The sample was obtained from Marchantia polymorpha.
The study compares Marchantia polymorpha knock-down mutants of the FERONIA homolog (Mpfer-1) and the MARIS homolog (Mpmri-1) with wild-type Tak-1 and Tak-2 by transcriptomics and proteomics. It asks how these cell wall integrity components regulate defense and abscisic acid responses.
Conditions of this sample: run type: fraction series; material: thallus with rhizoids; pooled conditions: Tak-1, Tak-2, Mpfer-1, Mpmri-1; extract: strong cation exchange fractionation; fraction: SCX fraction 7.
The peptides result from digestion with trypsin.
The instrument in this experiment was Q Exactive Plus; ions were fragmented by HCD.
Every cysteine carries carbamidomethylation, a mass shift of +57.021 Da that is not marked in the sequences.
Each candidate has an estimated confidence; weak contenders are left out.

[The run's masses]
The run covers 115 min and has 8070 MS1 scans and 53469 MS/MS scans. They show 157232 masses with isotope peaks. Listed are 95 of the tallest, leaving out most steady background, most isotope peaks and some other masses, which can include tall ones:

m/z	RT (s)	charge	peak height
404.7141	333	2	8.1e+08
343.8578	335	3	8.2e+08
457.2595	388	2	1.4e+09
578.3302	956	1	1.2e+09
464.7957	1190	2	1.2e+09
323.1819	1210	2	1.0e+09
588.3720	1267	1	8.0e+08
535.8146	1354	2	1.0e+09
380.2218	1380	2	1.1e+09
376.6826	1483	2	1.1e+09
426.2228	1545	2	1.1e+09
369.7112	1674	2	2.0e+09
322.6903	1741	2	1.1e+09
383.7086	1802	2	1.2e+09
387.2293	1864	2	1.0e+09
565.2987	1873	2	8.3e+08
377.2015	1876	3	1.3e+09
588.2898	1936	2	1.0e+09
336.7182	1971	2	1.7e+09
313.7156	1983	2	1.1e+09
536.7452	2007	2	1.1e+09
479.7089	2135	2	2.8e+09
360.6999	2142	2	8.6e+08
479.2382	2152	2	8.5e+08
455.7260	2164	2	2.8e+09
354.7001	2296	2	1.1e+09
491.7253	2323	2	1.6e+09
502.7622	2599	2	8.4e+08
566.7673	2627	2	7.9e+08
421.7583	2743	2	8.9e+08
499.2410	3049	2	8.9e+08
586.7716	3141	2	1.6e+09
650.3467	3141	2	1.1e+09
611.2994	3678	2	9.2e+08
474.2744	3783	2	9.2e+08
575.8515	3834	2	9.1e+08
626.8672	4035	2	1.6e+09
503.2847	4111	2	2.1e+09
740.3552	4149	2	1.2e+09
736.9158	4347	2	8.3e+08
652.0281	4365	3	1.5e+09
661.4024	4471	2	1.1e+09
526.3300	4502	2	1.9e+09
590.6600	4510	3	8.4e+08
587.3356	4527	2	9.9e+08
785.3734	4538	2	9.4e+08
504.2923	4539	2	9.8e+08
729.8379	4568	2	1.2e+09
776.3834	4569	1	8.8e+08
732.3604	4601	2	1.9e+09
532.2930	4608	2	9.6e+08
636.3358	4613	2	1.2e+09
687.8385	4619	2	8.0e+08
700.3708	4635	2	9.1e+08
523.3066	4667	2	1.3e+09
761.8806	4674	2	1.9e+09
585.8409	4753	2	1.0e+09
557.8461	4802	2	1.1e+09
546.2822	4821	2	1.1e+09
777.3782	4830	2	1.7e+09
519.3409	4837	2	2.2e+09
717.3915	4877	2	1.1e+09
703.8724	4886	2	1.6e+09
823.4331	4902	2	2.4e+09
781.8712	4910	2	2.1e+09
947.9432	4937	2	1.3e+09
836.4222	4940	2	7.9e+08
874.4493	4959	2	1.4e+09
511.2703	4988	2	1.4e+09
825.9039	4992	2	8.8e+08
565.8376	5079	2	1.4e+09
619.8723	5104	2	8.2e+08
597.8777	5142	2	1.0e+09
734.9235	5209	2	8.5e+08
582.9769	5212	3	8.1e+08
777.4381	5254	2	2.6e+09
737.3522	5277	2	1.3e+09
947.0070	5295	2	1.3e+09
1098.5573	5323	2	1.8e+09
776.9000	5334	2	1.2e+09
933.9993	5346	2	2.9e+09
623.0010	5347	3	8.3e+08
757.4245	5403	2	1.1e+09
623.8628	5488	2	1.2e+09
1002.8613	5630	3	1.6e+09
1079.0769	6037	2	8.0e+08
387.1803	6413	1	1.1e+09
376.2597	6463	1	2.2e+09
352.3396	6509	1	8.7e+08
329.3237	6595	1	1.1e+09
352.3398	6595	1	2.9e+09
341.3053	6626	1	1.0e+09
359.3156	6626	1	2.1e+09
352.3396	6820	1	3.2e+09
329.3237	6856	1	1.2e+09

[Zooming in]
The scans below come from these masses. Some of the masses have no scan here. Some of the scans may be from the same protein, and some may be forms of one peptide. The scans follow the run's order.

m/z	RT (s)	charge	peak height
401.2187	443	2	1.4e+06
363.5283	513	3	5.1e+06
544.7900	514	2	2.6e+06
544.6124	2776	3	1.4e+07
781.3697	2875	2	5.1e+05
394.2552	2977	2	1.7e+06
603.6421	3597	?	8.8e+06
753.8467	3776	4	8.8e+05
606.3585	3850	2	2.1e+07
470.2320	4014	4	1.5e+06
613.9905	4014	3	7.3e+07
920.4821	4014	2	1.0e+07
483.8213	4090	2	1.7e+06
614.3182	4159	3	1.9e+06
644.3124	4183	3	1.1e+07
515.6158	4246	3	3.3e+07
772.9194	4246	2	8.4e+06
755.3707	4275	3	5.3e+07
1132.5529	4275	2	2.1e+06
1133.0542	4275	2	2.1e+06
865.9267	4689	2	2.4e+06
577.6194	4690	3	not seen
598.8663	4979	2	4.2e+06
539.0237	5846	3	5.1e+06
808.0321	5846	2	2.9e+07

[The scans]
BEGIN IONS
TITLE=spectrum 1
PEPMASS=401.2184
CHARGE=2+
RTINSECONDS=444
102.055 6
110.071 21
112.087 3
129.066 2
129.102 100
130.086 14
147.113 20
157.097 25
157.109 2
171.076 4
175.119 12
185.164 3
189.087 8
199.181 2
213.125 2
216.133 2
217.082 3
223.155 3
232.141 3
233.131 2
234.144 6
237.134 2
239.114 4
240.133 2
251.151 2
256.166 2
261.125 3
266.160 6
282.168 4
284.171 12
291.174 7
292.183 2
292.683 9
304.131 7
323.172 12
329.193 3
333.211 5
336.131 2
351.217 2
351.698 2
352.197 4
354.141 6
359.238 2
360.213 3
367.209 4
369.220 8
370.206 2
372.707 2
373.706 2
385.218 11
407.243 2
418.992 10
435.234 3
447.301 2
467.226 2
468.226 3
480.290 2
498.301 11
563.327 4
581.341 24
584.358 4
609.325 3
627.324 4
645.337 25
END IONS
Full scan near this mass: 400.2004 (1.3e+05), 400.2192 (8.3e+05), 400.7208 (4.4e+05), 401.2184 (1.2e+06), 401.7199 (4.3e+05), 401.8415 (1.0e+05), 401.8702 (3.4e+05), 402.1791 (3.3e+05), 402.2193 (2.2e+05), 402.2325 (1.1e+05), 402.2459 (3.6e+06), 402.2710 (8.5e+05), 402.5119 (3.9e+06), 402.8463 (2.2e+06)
Peak labels: 147.113 y1 +K, 284.171 y2 +H, 385.218 y3 +T, 498.301 y4 +L, 645.337 y5 +M(+15.99), 323.172 y5++, 372.707 y6++ +V, 157.097 b2 +GV, 304.131 b3 +M(+15.99), 130.086 y1-NH3, 266.160 y2-H2O, 367.209 y3-H2O, 480.290 y4-H2O, 581.341 y5-CH4SO, 627.324 y5-H2O, 291.174 y5-CH4SO++, 240.133 b3-CH4SO, 129.102 a2, 369.220 precursor-CH4SO++, 233.131 internal M(+15.99)L-CO, 239.114 internal TH, 261.125 internal M(+15.99)L, 352.197 internal LTH, 110.071 imm. H
Best candidate: GVM(+15.99)LTHK, firm
From: 4-coumarate--CoA ligase (AXG93_1953s1040, A0A176VST6)

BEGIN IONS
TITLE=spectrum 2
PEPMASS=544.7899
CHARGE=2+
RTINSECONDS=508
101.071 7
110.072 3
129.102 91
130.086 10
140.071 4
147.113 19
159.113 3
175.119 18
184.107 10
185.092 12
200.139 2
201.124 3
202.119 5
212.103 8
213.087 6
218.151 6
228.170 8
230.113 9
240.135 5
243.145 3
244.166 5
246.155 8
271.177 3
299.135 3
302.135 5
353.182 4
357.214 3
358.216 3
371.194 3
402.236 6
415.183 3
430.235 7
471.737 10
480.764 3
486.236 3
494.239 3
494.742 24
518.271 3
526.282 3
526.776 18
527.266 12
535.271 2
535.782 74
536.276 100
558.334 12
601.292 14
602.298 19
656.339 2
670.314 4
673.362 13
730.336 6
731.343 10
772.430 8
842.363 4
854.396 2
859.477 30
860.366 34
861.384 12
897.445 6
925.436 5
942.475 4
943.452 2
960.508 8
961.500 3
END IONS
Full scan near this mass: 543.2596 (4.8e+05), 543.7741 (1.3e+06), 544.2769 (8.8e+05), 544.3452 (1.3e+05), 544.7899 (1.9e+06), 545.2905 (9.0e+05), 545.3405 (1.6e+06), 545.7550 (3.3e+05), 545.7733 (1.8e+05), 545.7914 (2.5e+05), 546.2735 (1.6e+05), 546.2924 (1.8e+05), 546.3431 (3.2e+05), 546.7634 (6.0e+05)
Peak labels: 147.113 y1 +K, 218.151 y2 +A, 402.236 y4 +PS, 558.334 y5 +R, 673.362 y6 +D, 772.430 y7 +V, 859.477 y8 +S, 430.235 y8++, 960.508 y9 +T, 480.764 y9++, 230.113 b2 +QT, 942.475 b9, 471.737 b9++, 129.102 y1-H2O, 130.086 y1-NH3, 200.139 y2-H2O, 201.124 y2-NH3, 656.339 y6-NH3, 212.103 b2-H2O, 213.087 b2-NH3, 299.135 b3-H2O, 670.314 b6-NH3, 854.396 b8-NH3, 925.436 b9-NH3, 101.071 a1, 202.119 a2, 535.782 precursor-H2O++, 536.276 precursor-NH3++, 185.092 internal PS, 302.135 internal SVD
Best candidate: QTSVDRPSAK, firm
From: DUF7086 domain-containing protein (AXG93_868s1670, A0A176VK37)

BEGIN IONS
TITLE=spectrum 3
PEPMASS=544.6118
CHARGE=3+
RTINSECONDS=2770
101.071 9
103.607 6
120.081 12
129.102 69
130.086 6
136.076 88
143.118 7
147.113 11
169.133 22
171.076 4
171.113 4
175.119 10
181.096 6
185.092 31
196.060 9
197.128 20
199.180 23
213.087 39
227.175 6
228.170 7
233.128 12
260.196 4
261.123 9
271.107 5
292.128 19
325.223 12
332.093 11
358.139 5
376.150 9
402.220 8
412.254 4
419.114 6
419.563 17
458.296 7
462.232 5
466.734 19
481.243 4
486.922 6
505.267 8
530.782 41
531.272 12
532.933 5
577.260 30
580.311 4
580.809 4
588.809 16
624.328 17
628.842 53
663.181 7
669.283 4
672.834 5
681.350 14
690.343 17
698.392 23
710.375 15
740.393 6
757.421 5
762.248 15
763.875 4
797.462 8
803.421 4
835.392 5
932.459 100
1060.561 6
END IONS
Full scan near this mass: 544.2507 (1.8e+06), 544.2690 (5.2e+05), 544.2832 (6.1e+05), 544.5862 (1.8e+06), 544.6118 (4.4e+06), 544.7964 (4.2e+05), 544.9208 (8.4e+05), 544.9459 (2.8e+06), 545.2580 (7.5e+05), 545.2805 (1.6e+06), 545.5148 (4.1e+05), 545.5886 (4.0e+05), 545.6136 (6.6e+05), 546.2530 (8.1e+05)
Peak labels: 175.119 y1 +R, 932.459 y9, 466.734 y9++, 1060.561 y10 +K, 530.782 y10++, 580.311 y11++ +V, 628.842 y12++ +P, 419.563 y12+++, 710.375 y13++ +Y, 213.087 b2 +DP, 376.150 b3 +Y, 358.139 b3-H2O, 462.232 b9-H2O++, 185.092 a2, 169.133 internal PV-CO, 197.128 internal PV, 228.170 internal VK, 233.128 internal PY-CO, 261.123 internal PY, 325.223 internal PVK, 136.076 imm. Y, 580.809 y11++ iso1
Best candidate: DPYPVKPGSCGTVVR, good
From: 4-coumarate--CoA ligase (AXG93_1953s1040, A0A176VST6)

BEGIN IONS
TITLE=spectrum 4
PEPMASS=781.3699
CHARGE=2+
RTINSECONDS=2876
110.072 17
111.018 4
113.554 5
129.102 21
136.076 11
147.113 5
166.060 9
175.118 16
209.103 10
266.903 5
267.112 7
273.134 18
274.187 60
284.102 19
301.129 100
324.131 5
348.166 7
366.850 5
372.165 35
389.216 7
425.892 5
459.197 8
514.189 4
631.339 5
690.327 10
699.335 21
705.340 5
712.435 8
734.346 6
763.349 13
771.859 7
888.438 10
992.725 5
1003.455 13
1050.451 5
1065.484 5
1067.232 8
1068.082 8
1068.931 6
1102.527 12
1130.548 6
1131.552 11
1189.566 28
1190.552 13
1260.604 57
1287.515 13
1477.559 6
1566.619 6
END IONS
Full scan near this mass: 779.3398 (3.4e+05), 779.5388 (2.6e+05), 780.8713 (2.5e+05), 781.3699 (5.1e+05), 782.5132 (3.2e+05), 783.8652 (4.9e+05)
Peak labels: 175.118 y1 +R, 274.187 y2 +V, 389.216 y3 +D, 631.339 y5 +EI, 888.438 y7 +QE, 1102.527 y9 +VD, 1189.566 y10 +S, 1260.604 y11 +A, 699.335 y12++ +H, 301.129 b2 +YH, 372.165 b3 +A, 459.197 b4 +S, 690.327 y12-H2O++, 273.134 a2, 771.859 precursor-H2O++, 209.103 internal HA, 110.072 imm. H, 136.076 imm. Y
Best candidate: YHASVDQEEIDVR at M+1, firm
From: RNA helicase (Mp_3g02150, A0AAF6AWL2)

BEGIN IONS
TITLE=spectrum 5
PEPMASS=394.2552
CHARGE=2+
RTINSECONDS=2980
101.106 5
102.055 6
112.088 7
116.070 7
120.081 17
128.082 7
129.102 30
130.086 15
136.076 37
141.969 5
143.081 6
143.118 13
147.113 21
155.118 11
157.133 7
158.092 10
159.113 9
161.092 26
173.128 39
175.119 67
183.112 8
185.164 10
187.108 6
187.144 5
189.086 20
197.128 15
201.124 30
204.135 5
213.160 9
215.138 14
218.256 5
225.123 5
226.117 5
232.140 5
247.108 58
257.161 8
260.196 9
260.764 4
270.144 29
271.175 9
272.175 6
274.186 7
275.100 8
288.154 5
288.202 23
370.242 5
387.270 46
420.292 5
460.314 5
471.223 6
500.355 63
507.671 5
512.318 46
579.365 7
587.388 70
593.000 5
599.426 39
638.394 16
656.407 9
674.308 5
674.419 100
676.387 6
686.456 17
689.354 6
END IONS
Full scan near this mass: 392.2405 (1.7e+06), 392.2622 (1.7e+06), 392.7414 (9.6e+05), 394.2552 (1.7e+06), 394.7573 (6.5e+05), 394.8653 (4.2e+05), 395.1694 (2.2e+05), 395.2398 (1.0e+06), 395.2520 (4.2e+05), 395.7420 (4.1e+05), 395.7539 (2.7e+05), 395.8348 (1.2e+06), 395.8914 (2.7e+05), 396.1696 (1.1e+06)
Peak labels: 175.119 y1 +R, 274.186 y2 +V, 387.270 y3 +L, 500.355 y4 +L, 587.388 y5 +S, 674.419 y6 +S, 201.124 b2 +IS, 288.154 b3 +S, 158.092 y1-NH3, 257.161 y2-NH3, 370.242 y3-NH3, 656.407 y6-H2O, 183.112 b2-H2O, 270.144 b3-H2O, 173.128 a2, 185.164 internal LV-CO, 213.160 internal LV, 112.088 imm. R-NH3
Best candidate: ISSLLVR, good

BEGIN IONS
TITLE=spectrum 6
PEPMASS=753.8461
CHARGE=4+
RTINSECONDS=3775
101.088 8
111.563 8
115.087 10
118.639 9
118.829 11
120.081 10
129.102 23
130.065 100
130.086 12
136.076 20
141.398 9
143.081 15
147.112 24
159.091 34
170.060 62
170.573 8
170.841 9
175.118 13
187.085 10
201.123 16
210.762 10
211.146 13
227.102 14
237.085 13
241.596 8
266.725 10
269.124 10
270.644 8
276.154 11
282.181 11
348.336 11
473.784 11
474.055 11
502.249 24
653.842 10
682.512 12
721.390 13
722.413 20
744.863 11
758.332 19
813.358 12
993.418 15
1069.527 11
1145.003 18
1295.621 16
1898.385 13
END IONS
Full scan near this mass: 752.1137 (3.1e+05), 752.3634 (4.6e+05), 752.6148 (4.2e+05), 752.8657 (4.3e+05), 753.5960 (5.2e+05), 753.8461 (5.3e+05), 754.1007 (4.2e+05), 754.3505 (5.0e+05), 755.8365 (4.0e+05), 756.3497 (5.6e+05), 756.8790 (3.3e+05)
Peak labels: no assignments
Best candidate: no peptide assigned

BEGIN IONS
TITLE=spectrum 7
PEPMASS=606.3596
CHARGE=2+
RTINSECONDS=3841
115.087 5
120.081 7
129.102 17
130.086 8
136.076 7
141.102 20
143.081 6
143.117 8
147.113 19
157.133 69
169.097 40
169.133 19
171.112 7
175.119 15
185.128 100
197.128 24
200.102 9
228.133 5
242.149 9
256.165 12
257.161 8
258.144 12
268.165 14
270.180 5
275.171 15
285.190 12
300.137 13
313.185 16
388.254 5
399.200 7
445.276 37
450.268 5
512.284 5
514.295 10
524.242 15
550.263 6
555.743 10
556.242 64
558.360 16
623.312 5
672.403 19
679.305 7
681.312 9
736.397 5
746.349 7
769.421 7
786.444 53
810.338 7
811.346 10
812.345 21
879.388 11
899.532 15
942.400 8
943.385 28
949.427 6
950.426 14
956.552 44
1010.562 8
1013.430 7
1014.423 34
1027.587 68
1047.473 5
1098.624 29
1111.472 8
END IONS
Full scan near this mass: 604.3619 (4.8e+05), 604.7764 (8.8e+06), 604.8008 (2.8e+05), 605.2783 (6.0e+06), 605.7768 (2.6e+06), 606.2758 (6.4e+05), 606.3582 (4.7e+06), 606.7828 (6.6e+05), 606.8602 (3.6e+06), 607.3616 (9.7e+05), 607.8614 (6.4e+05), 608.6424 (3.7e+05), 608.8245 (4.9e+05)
Peak labels: 147.113 y1 +K, 275.171 y2 +Q, 388.254 y3 +I, 445.276 y4 +G, 558.360 y5 +L, 672.403 y6 +N, 786.444 y7 +N, 899.532 y8 +L, 450.268 y8++, 956.552 y9 +G, 1027.587 y10 +A, 514.295 y10++, 1098.624 y11 +A, 185.128 b2 +IA, 256.165 b3 +A, 313.185 b4 +G, 129.102 y1-H2O, 130.086 y1-NH3, 257.161 y2-H2O, 258.144 y2-NH3, 769.421 y7-NH3, 1010.562 y10-NH3, 157.133 a2, 285.190 a4, 115.087 internal AA-CO, 143.081 internal AA, 143.117 internal GL-CO, 171.112 internal GL, 200.102 internal AAG, 228.133 internal LN, 242.149 internal IQ, 399.200 internal GLNN
Best candidate: IAAGLNNLGIQK, firm
From: 4-coumarate--CoA ligase (AXG93_1953s1040, A0A176VST6)

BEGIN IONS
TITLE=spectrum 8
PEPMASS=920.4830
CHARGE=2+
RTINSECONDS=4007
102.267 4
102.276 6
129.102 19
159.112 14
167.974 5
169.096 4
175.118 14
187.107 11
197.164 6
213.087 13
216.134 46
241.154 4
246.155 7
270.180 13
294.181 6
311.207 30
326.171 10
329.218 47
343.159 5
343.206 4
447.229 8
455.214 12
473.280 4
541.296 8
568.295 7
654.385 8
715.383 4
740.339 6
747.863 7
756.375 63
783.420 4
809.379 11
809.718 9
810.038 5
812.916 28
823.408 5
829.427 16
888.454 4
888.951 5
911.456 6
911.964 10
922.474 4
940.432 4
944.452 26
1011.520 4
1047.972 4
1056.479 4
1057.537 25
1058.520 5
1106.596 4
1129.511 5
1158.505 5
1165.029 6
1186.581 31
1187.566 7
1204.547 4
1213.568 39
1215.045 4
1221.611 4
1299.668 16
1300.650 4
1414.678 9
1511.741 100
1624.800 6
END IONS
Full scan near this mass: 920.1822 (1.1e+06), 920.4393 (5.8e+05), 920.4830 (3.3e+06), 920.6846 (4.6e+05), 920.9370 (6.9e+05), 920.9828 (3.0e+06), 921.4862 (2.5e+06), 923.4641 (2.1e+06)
Peak labels: 175.118 y1 +R, 246.155 y2 +A, 473.280 y4 +NL, 715.383 y6 +NQ, 829.427 y7 +N, 944.452 y8 +D, 1057.537 y9 +I, 1186.581 y10 +E, 1299.668 y11 +I, 1414.678 y12 +D, 1511.741 y13 +P, 756.375 y13++, 812.916 y14++ +L, 216.134 b2 +SK, 329.218 b3 +L, 541.296 b5 +PD, 654.385 b6 +I, 783.420 b7 +E, 747.863 y13-NH3++, 311.207 b3-H2O, 1221.611 b11-H2O, 911.964 precursor-NH3++, 213.087 internal PD, 326.171 internal LPD, 343.159 internal IDN, 455.214 internal PDIE, 568.295 internal PDIEI
Best candidate: SKLPDIEIDNNQNLAR, firm
From: 4-coumarate--CoA ligase (AXG93_1953s1040, A0A176VST6)

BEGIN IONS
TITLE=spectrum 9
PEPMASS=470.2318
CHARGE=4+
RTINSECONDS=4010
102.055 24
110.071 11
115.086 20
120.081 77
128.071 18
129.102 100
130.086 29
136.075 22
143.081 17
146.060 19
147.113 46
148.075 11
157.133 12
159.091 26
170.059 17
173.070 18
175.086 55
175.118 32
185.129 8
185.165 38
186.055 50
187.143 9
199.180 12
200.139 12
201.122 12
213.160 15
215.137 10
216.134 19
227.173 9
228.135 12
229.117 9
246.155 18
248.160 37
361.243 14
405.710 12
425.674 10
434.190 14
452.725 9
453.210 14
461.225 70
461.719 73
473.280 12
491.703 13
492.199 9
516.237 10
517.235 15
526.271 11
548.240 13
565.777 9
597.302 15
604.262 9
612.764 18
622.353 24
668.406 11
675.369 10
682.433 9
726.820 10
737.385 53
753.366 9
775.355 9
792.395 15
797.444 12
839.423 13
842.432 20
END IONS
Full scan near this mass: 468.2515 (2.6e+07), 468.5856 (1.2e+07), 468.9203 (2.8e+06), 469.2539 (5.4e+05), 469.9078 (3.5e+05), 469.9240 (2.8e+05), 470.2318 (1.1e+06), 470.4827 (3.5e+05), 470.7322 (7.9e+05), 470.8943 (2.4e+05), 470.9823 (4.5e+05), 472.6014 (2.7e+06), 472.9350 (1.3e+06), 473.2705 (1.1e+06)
Peak labels: 175.118 y1 +R, 246.155 y2 +A, 473.280 y4 +NL, 491.703 y8++, 548.240 y9++ +I, 612.764 y10++ +E, 726.820 y12++ +DI, 775.355 y13++ +P, 216.134 b2 +SK, 516.237 b9-H2O++, 102.055 imm. E
Best candidate: SKLPDIEIDNNQNLAR + a calcium ion in place of two protons (+37.947 Da) (site open), tentative
From: 4-coumarate--CoA ligase (AXG93_1953s1040, A0A176VST6), if the peptide is right

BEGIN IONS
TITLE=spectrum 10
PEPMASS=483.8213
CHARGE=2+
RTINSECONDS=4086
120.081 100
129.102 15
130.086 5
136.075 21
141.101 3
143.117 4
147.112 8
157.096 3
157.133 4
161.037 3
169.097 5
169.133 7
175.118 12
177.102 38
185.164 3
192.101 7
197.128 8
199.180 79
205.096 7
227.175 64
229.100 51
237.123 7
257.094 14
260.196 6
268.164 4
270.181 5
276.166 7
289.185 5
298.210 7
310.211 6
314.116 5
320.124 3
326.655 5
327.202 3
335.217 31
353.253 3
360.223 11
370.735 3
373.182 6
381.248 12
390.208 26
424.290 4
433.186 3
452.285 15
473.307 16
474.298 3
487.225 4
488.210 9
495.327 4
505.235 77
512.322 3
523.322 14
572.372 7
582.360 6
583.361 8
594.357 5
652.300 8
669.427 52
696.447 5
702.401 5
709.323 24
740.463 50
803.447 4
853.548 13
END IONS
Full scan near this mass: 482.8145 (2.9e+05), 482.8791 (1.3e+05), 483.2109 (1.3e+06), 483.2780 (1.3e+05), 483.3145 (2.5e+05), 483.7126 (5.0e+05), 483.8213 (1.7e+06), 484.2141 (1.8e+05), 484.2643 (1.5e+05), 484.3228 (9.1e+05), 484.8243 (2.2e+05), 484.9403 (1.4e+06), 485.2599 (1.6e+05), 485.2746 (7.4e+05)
Peak labels: 147.112 y1 +K, 289.185 y3 +AA, 360.223 y4 +A, 473.307 y5 +L, 572.372 y6 +V, 669.427 y7 +P, 335.217 y7++, 740.463 y8 +A, 370.735 y8++, 853.548 y9 +L, 227.175 b2 +IL, 298.210 b3 +A, 129.102 y1-H2O, 130.086 y1-NH3, 199.180 a2, 268.164 internal APV, 310.211 internal PVL, 327.202 internal LAAA, 381.248 internal LAPV, 452.285 internal PVLAA, 523.322 internal PVLAAA
Best candidate: ILAPVLAAAK, firm
From: Uncharacterized protein (AXG93_2402s1420, A0A176VUI9)

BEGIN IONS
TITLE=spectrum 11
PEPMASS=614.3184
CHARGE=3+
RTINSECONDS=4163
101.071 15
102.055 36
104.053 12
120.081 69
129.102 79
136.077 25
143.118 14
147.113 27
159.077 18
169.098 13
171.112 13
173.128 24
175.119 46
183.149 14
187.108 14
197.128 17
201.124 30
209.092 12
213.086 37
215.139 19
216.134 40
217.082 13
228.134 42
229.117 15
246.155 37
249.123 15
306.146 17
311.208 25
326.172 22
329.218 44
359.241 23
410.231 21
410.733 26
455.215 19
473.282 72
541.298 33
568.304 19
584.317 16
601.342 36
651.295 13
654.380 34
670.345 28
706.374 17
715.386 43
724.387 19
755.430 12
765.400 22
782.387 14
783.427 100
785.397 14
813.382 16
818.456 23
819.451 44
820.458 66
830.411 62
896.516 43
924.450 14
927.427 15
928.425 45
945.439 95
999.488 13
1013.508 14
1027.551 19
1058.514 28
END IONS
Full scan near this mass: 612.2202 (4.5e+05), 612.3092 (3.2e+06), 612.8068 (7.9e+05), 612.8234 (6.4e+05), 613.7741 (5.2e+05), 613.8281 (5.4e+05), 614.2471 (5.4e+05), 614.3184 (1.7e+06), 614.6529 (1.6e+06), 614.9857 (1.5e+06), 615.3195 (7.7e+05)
Against scan 8, the neutral mass is about 0.98 Da heavier. Shared peaks include that scan's b3, b5, b6, b7, y1, y2, y4 and y6. Moved by the same mass: scan 8's y7 to 830.411, y8 to 945.439, y9 to 1058.514.
Peak labels: 175.119 y1 +R, 246.155 y2 +A, 359.241 y3 +L, 473.282 y4 +N, 601.342 y5 +Q, 715.386 y6 +N, 830.411 y7 +N(+0.98), 945.439 y8 +D, 1058.514 y9 +I, 216.134 b2 +SK, 329.218 b3 +L, 541.298 b5 +PD, 654.380 b6 +I, 783.427 b7 +E, 896.516 b8 +I, 584.317 y5-NH3, 813.382 y7-NH3, 927.427 y8-H2O, 311.208 b3-H2O, 755.430 a7, 201.124 internal DI-CO, 213.086 internal PD, 228.134 internal NL, 229.117 internal DI, 326.172 internal LPD, 455.215 internal PDIE, 101.071 imm. Q, 102.055 imm. E
Best candidate: SKLPDIEIDN(+0.98)NQNLAR, good; else SKLPDIEIDNN(+0.98)QNLAR, speculative
Too few site-determining ions to place the modification firmly.
From: 4-coumarate--CoA ligase (AXG93_1953s1040, A0A176VST6)

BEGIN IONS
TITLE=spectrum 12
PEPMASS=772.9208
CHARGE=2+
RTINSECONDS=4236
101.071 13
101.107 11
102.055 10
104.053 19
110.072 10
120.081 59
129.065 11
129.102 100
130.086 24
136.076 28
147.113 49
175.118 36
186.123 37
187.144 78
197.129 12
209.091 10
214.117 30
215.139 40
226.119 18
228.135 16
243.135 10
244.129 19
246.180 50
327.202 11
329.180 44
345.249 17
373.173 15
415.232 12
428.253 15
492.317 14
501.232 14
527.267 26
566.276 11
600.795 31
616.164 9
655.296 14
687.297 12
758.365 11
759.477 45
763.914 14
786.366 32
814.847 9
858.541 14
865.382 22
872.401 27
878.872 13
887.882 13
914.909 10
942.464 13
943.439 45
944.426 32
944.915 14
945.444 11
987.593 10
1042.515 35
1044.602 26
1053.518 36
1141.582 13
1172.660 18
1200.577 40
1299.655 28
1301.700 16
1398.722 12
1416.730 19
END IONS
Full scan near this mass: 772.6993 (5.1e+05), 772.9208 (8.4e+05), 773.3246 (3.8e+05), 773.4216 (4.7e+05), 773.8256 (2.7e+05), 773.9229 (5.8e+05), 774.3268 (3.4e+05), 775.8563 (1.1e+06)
Peak labels: 147.113 y1 +K, 246.180 y2 +V, 345.249 y3 +V, 492.317 y4 +F, 759.477 y7 +PVA, 858.541 y8 +V, 987.593 y9 +E, 1044.602 y10 +G, 1172.660 y12 +GA, 1301.700 y13 +E, 1416.730 y14 +D, 244.129 b2 +KD, 373.173 b3 +E, 501.232 b5 +GA, 687.297 b7 +GE, 786.366 b8 +V, 1053.518 b11 +PVA, 527.267 b11++, 1200.577 b12 +F, 600.795 b12++, 1299.655 b13 +V, 1398.722 b14 +V, 129.102 y1-H2O, 130.086 y1-NH3, 226.119 b2-H2O, 101.107 a1, 758.365 a8, 763.914 precursor-H2O++, 101.071 internal GA-CO, 129.065 internal GA, 197.129 internal VP, 415.232 internal PVAF, 102.055 imm. E, 120.081 imm. F
Best candidate: KDEGAGEVPVAFVVK, firm
From: 4-coumarate--CoA ligase (AXG93_1953s1040, A0A176VST6)

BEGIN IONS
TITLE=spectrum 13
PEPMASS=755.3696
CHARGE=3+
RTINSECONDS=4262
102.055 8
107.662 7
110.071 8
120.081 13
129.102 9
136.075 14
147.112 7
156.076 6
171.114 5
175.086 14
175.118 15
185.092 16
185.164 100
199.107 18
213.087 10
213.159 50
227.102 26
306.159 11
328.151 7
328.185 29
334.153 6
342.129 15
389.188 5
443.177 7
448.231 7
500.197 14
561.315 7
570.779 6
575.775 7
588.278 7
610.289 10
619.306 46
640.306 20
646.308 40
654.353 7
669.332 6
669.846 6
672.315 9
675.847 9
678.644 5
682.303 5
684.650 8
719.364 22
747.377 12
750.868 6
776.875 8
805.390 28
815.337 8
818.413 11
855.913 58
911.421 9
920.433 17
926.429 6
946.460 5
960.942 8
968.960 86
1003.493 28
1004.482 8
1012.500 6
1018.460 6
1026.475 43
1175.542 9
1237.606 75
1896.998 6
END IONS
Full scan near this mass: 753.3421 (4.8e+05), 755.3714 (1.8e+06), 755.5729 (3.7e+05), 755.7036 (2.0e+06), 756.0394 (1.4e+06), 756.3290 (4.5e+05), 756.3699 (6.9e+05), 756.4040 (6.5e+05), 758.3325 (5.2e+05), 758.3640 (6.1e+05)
Peak labels: 175.118 y1 +R, 448.231 y3 +CI, 561.315 y4 +I, 747.377 y6 +GE, 818.413 y7 +A, 1003.493 y9 +GQ, 570.779 y10++ +H, 1237.606 y11 +P, 619.306 y11++, 675.847 y12++ +L, 719.364 y13++ +S, 776.875 y14++ +D, 805.390 y15++ +G, 855.913 y16++ +T, 920.433 y17++ +E, 968.960 y18++ +P, 646.308 y18+++, 1026.475 y19++ +D, 684.650 y19+++, 213.159 b2 +IV, 328.185 b3 +D, 911.421 y17-H2O++, 185.164 a2, 185.092 internal DP-CO, 199.107 internal PE-CO, 213.087 internal DP, 227.102 internal PE, 328.151 internal PET, 342.129 internal DPE, 443.177 internal DPET, 500.197 internal PETGD, 102.055 imm. E, 110.071 imm. H
Best candidate: IVDPETGDSLPHGQAGEICIR, firm
From: 4-coumarate--CoA ligase (AXG93_1953s1040, A0A176VST6)

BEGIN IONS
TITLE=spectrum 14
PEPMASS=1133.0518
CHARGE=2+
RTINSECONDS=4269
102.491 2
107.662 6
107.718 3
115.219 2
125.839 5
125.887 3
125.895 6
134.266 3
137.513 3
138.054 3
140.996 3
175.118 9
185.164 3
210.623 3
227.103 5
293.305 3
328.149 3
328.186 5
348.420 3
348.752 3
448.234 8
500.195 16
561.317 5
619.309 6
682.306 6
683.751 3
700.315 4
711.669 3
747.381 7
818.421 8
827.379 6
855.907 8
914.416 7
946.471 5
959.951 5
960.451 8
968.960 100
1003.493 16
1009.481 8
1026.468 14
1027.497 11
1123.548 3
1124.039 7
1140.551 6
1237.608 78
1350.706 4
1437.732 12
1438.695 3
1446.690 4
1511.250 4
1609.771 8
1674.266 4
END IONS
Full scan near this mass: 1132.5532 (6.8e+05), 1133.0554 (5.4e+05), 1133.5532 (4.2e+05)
Peak labels: 175.118 y1 +R, 448.234 y3 +CI, 561.317 y4 +I, 747.381 y6 +GE, 818.421 y7 +A, 946.471 y8 +Q, 1003.493 y9 +G, 1140.551 y10 +H, 1237.608 y11 +P, 619.309 y11++, 1350.706 y12 +L, 1437.732 y13 +S, 1609.771 y15 +GD, 855.907 y16++ +T, 968.960 y18++ +PE, 1026.468 y19++ +D, 328.186 b3 +IVD, 827.379 b8, 914.416 b9 +S, 1027.497 b10 +L, 1446.690 b14, 959.951 y18-H2O++, 960.451 y18-NH3++, 1009.481 b10-H2O, 185.164 a2, 1123.548 precursor-H2O++, 1124.039 precursor-NH3++, 227.103 internal PE, 328.149 internal PET, 500.195 internal PETGD
Best candidate: IVDPETGDSLPHGQAGEICIR at M+1, firm
From: 4-coumarate--CoA ligase (AXG93_1953s1040, A0A176VST6)

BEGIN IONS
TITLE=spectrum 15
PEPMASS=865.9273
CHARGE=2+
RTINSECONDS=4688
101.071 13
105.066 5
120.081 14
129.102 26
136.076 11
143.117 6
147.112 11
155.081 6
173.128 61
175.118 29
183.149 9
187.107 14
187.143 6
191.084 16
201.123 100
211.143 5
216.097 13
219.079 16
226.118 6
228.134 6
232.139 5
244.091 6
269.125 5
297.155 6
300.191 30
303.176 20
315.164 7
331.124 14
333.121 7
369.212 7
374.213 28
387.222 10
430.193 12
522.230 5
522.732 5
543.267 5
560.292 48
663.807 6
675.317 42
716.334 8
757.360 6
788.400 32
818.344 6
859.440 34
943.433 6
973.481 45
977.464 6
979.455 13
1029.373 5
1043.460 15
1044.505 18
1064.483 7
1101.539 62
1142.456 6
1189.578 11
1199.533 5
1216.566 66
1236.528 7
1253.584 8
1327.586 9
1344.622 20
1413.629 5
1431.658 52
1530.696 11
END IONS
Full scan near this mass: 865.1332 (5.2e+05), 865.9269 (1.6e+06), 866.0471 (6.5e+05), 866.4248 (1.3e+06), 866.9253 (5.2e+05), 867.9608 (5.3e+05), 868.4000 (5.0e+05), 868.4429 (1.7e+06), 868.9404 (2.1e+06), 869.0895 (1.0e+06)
Peak labels: 175.118 y1 +R, 303.176 y2 +Q, 374.213 y3 +A, 560.292 y4 +W, 675.317 y5 +D, 788.400 y6 +L, 859.440 y7 +A, 973.481 y8 +N, 1101.539 y10 +GA, 1216.566 y11 +D, 1344.622 y12 +Q, 1431.658 y13 +S, 716.334 y13++, 201.123 b2 +SI, 300.191 b3 +V, 387.222 b4 +S, 543.267 y4-NH3, 1199.533 y11-NH3, 1327.586 y12-NH3, 663.807 y12-H2O++, 369.212 b4-H2O, 173.128 a2, 187.107 internal VS, 216.097 internal SQ, 244.091 internal QD, 297.155 internal VSQ-H2O, 315.164 internal VSQ, 331.124 internal SQD, 430.193 internal VSQD, 101.071 imm. Q
Best candidate: SIVSQDGANALDWAQR, firm
From: RNA helicase (Mp_3g02150, A0AAF6AWL2)

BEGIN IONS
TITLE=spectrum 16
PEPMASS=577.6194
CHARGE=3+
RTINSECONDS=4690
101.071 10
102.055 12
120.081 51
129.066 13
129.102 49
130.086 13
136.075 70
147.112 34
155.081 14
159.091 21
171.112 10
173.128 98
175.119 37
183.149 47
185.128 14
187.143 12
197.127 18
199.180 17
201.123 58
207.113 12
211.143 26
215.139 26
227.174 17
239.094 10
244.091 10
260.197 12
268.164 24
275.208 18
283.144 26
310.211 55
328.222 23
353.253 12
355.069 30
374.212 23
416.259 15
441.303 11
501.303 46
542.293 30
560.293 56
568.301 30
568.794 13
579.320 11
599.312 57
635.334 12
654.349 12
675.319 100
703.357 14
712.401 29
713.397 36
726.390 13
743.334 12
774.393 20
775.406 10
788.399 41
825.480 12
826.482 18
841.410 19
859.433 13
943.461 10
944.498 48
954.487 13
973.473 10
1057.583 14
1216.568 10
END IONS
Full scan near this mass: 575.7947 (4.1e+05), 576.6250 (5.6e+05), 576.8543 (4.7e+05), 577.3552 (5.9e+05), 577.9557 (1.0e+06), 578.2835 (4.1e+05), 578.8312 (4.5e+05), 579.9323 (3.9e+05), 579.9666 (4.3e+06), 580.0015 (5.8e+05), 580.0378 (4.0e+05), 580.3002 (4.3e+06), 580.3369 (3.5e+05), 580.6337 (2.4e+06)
Same neutral mass as scan 15, in a different charge state and at about the same time. The peaks in common include that scan's y1, y3, y4, y5, y6, y7, y8 and y11.
Peak labels: 175.119 y1 +R, 374.212 y3 +AQ, 560.293 y4 +W, 675.319 y5 +D, 788.399 y6 +L, 859.433 y7 +A, 973.473 y8 +N, 1216.568 y11 +DGA, 201.123 b2 +SI, 943.461 b10, 173.128 a2, 244.091 internal DGA, 101.071 imm. Q, 159.091 imm. W
Best candidate: SIVSQDGANALDWAQR, firm
From: RNA helicase (Mp_3g02150, A0AAF6AWL2)

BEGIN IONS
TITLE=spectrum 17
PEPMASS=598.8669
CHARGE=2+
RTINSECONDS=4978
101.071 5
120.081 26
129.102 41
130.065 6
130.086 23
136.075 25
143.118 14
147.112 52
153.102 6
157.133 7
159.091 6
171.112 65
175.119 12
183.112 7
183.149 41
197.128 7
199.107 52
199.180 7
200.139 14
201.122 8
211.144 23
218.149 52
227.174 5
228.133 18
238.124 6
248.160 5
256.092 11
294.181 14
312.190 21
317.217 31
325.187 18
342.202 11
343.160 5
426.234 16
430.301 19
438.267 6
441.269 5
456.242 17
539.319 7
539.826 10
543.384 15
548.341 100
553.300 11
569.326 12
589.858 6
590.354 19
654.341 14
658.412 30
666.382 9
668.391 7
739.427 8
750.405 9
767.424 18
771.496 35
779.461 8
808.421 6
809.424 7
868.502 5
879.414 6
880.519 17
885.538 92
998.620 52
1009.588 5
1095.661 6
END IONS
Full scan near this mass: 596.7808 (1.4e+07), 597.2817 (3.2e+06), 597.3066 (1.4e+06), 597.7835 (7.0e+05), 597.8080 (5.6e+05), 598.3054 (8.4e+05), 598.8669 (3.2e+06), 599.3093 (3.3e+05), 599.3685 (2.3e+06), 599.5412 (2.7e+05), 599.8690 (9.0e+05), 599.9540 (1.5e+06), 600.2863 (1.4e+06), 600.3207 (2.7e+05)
Peak labels: 147.112 y1 +K, 218.149 y2 +A, 317.217 y3 +V, 430.301 y4 +I, 543.384 y5 +I, 658.412 y6 +D, 771.496 y7 +L, 885.538 y8 +N, 998.620 y9 +L, 548.341 y10++ +P, 199.107 b2 +TP, 312.190 b3 +L, 426.234 b4 +N, 539.319 b5 +L, 654.341 b6 +D, 767.424 b7 +I, 880.519 b8 +I, 129.102 y1-H2O, 130.086 y1-NH3, 200.139 y2-H2O, 201.122 y2-NH3, 539.826 y10-NH3++, 294.181 b3-H2O, 750.405 b7-NH3, 171.112 a2, 739.427 a7, 589.858 precursor-H2O++, 590.354 precursor-NH3++, 183.149 internal PL-CO, 199.180 internal II-CO, 211.144 internal PL, 227.174 internal II, 228.133 internal LN, 325.187 internal PLN, 342.202 internal LDI, 343.160 internal NLD, 438.267 internal PLNL, 441.269 internal DIIV, 456.242 internal LNLD, 553.300 internal PLNLD, 666.382 internal PLNLDI
Best candidate: TPLNLDIIVAK, firm
From: Uncharacterized protein (AXG93_2015s1130, A0A176W5A5)

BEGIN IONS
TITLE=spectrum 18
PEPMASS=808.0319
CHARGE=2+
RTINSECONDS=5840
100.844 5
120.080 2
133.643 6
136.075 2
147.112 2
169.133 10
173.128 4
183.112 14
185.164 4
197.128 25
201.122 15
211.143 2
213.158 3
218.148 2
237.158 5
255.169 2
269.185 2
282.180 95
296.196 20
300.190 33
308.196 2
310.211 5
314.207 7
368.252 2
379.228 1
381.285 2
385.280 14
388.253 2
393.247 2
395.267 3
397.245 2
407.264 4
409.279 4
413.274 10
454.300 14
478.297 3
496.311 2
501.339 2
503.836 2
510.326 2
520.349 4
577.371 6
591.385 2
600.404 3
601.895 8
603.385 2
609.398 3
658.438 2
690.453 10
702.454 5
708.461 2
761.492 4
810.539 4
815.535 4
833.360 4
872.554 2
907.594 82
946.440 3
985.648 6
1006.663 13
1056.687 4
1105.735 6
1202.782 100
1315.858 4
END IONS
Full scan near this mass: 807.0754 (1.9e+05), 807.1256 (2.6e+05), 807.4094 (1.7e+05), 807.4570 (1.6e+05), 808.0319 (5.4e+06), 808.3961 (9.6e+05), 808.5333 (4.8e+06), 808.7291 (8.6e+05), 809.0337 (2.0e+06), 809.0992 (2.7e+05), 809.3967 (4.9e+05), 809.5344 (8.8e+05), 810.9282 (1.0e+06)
Peak labels: 147.112 y1 +K, 218.148 y2 +A, 388.253 y4 +GI, 501.339 y5 +L, 600.404 y6 +V, 810.539 y8 +PI, 907.594 y9 +P, 454.300 y9++, 1006.663 y10 +V, 503.836 y10++, 1105.735 y11 +V, 1202.782 y12 +P, 601.895 y12++, 1315.858 y13 +L, 658.438 y13++, 201.122 b2 +VT, 300.190 b3 +V, 413.274 b4 +L, 510.326 b5 +P, 609.398 b6 +V, 708.461 b7 +V, 314.207 y3-NH3, 183.112 b2-H2O, 282.180 b3-H2O, 395.267 b4-H2O, 591.385 b6-H2O, 690.453 b7-H2O, 173.128 a2, 385.280 a4, 169.133 internal PV-CO, 185.164 internal VL-CO, 197.128 internal PV, 211.143 internal LP, 213.158 internal VL, 296.196 internal PVV, 308.196 internal PPI, 310.211 internal VLP, 393.247 internal PVVP, 407.264 internal VPPI, 409.279 internal VLPV, 520.349 internal PPIVL, 577.371 internal PPIVLG, 603.385 internal PVVPPI
Best candidate: VTVLPVVPPIVLGIAK, firm
From: 4-coumarate--CoA ligase (AXG93_1953s1040, A0A176VST6)

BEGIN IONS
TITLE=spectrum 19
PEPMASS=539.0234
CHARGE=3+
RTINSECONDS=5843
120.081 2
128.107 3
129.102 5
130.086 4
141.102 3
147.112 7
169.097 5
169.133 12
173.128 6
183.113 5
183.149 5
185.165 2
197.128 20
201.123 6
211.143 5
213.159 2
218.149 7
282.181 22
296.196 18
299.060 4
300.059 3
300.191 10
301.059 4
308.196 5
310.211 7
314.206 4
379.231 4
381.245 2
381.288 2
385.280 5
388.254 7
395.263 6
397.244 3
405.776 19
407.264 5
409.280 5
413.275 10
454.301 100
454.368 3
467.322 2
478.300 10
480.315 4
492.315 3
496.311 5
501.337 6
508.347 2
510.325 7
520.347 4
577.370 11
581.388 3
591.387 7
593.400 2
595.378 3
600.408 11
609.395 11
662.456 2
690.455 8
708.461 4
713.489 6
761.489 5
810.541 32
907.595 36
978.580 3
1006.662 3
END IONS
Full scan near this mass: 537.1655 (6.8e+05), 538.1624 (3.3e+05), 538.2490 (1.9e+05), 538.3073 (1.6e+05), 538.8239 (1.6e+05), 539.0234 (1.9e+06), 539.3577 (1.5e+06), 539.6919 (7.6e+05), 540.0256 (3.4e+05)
The same neutral mass as scan 18, in a different charge state and at about the same time. Recurring here: that scan's y2, y4, y5, y6, y8, y9, y9++ and y10.
Peak labels: 147.112 y1 +K, 218.149 y2 +A, 388.254 y4 +GI, 501.337 y5 +L, 600.408 y6 +V, 713.489 y7 +I, 810.541 y8 +P, 405.776 y8++, 907.595 y9 +P, 454.301 y9++, 1006.662 y10 +V, 201.123 b2 +VT, 300.191 b3 +V, 413.275 b4 +L, 510.325 b5 +P, 609.395 b6 +V, 708.461 b7 +V, 129.102 y1-H2O, 130.086 y1-NH3, 314.206 y3-NH3, 183.113 b2-H2O, 282.181 b3-H2O, 395.263 b4-H2O, 492.315 b5-H2O, 591.387 b6-H2O, 690.455 b7-H2O, 173.128 a2, 385.280 a4, 169.133 internal PV-CO, 183.149 internal LP-CO, 185.165 internal VL-CO, 197.128 internal PV, 211.143 internal LP, 213.159 internal VL, 296.196 internal PVV, 308.196 internal PPI, 310.211 internal VLP, 407.264 internal VPPI, 409.280 internal VLPV, 480.315 internal PIVLG, 520.347 internal PPIVL, 577.370 internal PPIVLG, 593.400 internal PIVLGI
Best candidate: VTVLPVVPPIVLGIAK, firm
From: 4-coumarate--CoA ligase (AXG93_1953s1040, A0A176VST6)

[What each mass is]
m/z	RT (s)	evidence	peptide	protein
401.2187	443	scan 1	GVM(+15.99)LTHK	4-coumarate--CoA ligase (A0A176VST6)
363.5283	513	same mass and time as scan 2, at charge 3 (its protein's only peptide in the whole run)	QTSVDRPSAK	DUF7086 domain-containing protein (A0A176VK37) (rests on one peptide)
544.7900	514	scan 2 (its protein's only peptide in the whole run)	QTSVDRPSAK	DUF7086 domain-containing protein (A0A176VK37) (rests on one peptide)
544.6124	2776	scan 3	DPYPVKPGSCGTVVR	4-coumarate--CoA ligase (A0A176VST6)
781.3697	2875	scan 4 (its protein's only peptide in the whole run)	YHASVDQEEIDVR at M+1	RNA helicase (A0AAF6AWL2) (rests on one peptide)
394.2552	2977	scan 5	ISSLLVR	-
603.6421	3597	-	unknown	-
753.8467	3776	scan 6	unknown	-
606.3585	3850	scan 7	IAAGLNNLGIQK	4-coumarate--CoA ligase (A0A176VST6)
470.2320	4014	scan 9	SKLPDIEIDNNQNLAR, carrying a calcium ion in place of two protons (+37.947 Da) at an undetermined site (only a guess)	4-coumarate--CoA ligase (A0A176VST6), if the peptide is right
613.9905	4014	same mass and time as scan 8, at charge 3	SKLPDIEIDNNQNLAR	4-coumarate--CoA ligase (A0A176VST6)
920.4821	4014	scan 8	SKLPDIEIDNNQNLAR	4-coumarate--CoA ligase (A0A176VST6)
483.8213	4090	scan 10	ILAPVLAAAK	Uncharacterized protein (A0A176VUI9)
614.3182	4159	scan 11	SKLPDIEIDN(+0.98)NQNLAR (site uncertain)	4-coumarate--CoA ligase (A0A176VST6)
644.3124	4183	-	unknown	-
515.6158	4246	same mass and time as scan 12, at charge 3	KDEGAGEVPVAFVVK	4-coumarate--CoA ligase (A0A176VST6)
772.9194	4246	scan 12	KDEGAGEVPVAFVVK	4-coumarate--CoA ligase (A0A176VST6)
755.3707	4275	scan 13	IVDPETGDSLPHGQAGEICIR	4-coumarate--CoA ligase (A0A176VST6)
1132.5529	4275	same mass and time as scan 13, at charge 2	IVDPETGDSLPHGQAGEICIR	4-coumarate--CoA ligase (A0A176VST6)
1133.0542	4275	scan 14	IVDPETGDSLPHGQAGEICIR at M+1	4-coumarate--CoA ligase (A0A176VST6)
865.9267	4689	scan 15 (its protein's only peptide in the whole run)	SIVSQDGANALDWAQR	RNA helicase (A0AAF6AWL2) (rests on one peptide)
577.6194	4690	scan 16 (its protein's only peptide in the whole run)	SIVSQDGANALDWAQR	RNA helicase (A0AAF6AWL2) (rests on one peptide)
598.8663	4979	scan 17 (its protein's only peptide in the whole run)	TPLNLDIIVAK	Uncharacterized protein (A0A176W5A5) (rests on one peptide)
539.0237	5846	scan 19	VTVLPVVPPIVLGIAK	4-coumarate--CoA ligase (A0A176VST6)
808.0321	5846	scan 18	VTVLPVVPPIVLGIAK	4-coumarate--CoA ligase (A0A176VST6)

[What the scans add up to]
- Scans 1, 3, 7, 8, 11, 12, 13, 14, 18 and 19: 7 peptides of 4-coumarate--CoA ligase (AXG93_1953s1040, A0A176VST6). These scans cover residues 31-46, 82-93, 211-217, 288-303, 364-378, 384-404 and 484-498 of its 549 residues. Scan 9 may belong here too.
- Scans 4, 15 and 16: 2 peptides of RNA helicase (Mp_3g02150, A0AAF6AWL2). These scans cover residues 500-515 and 546-558 of its 1257 residues.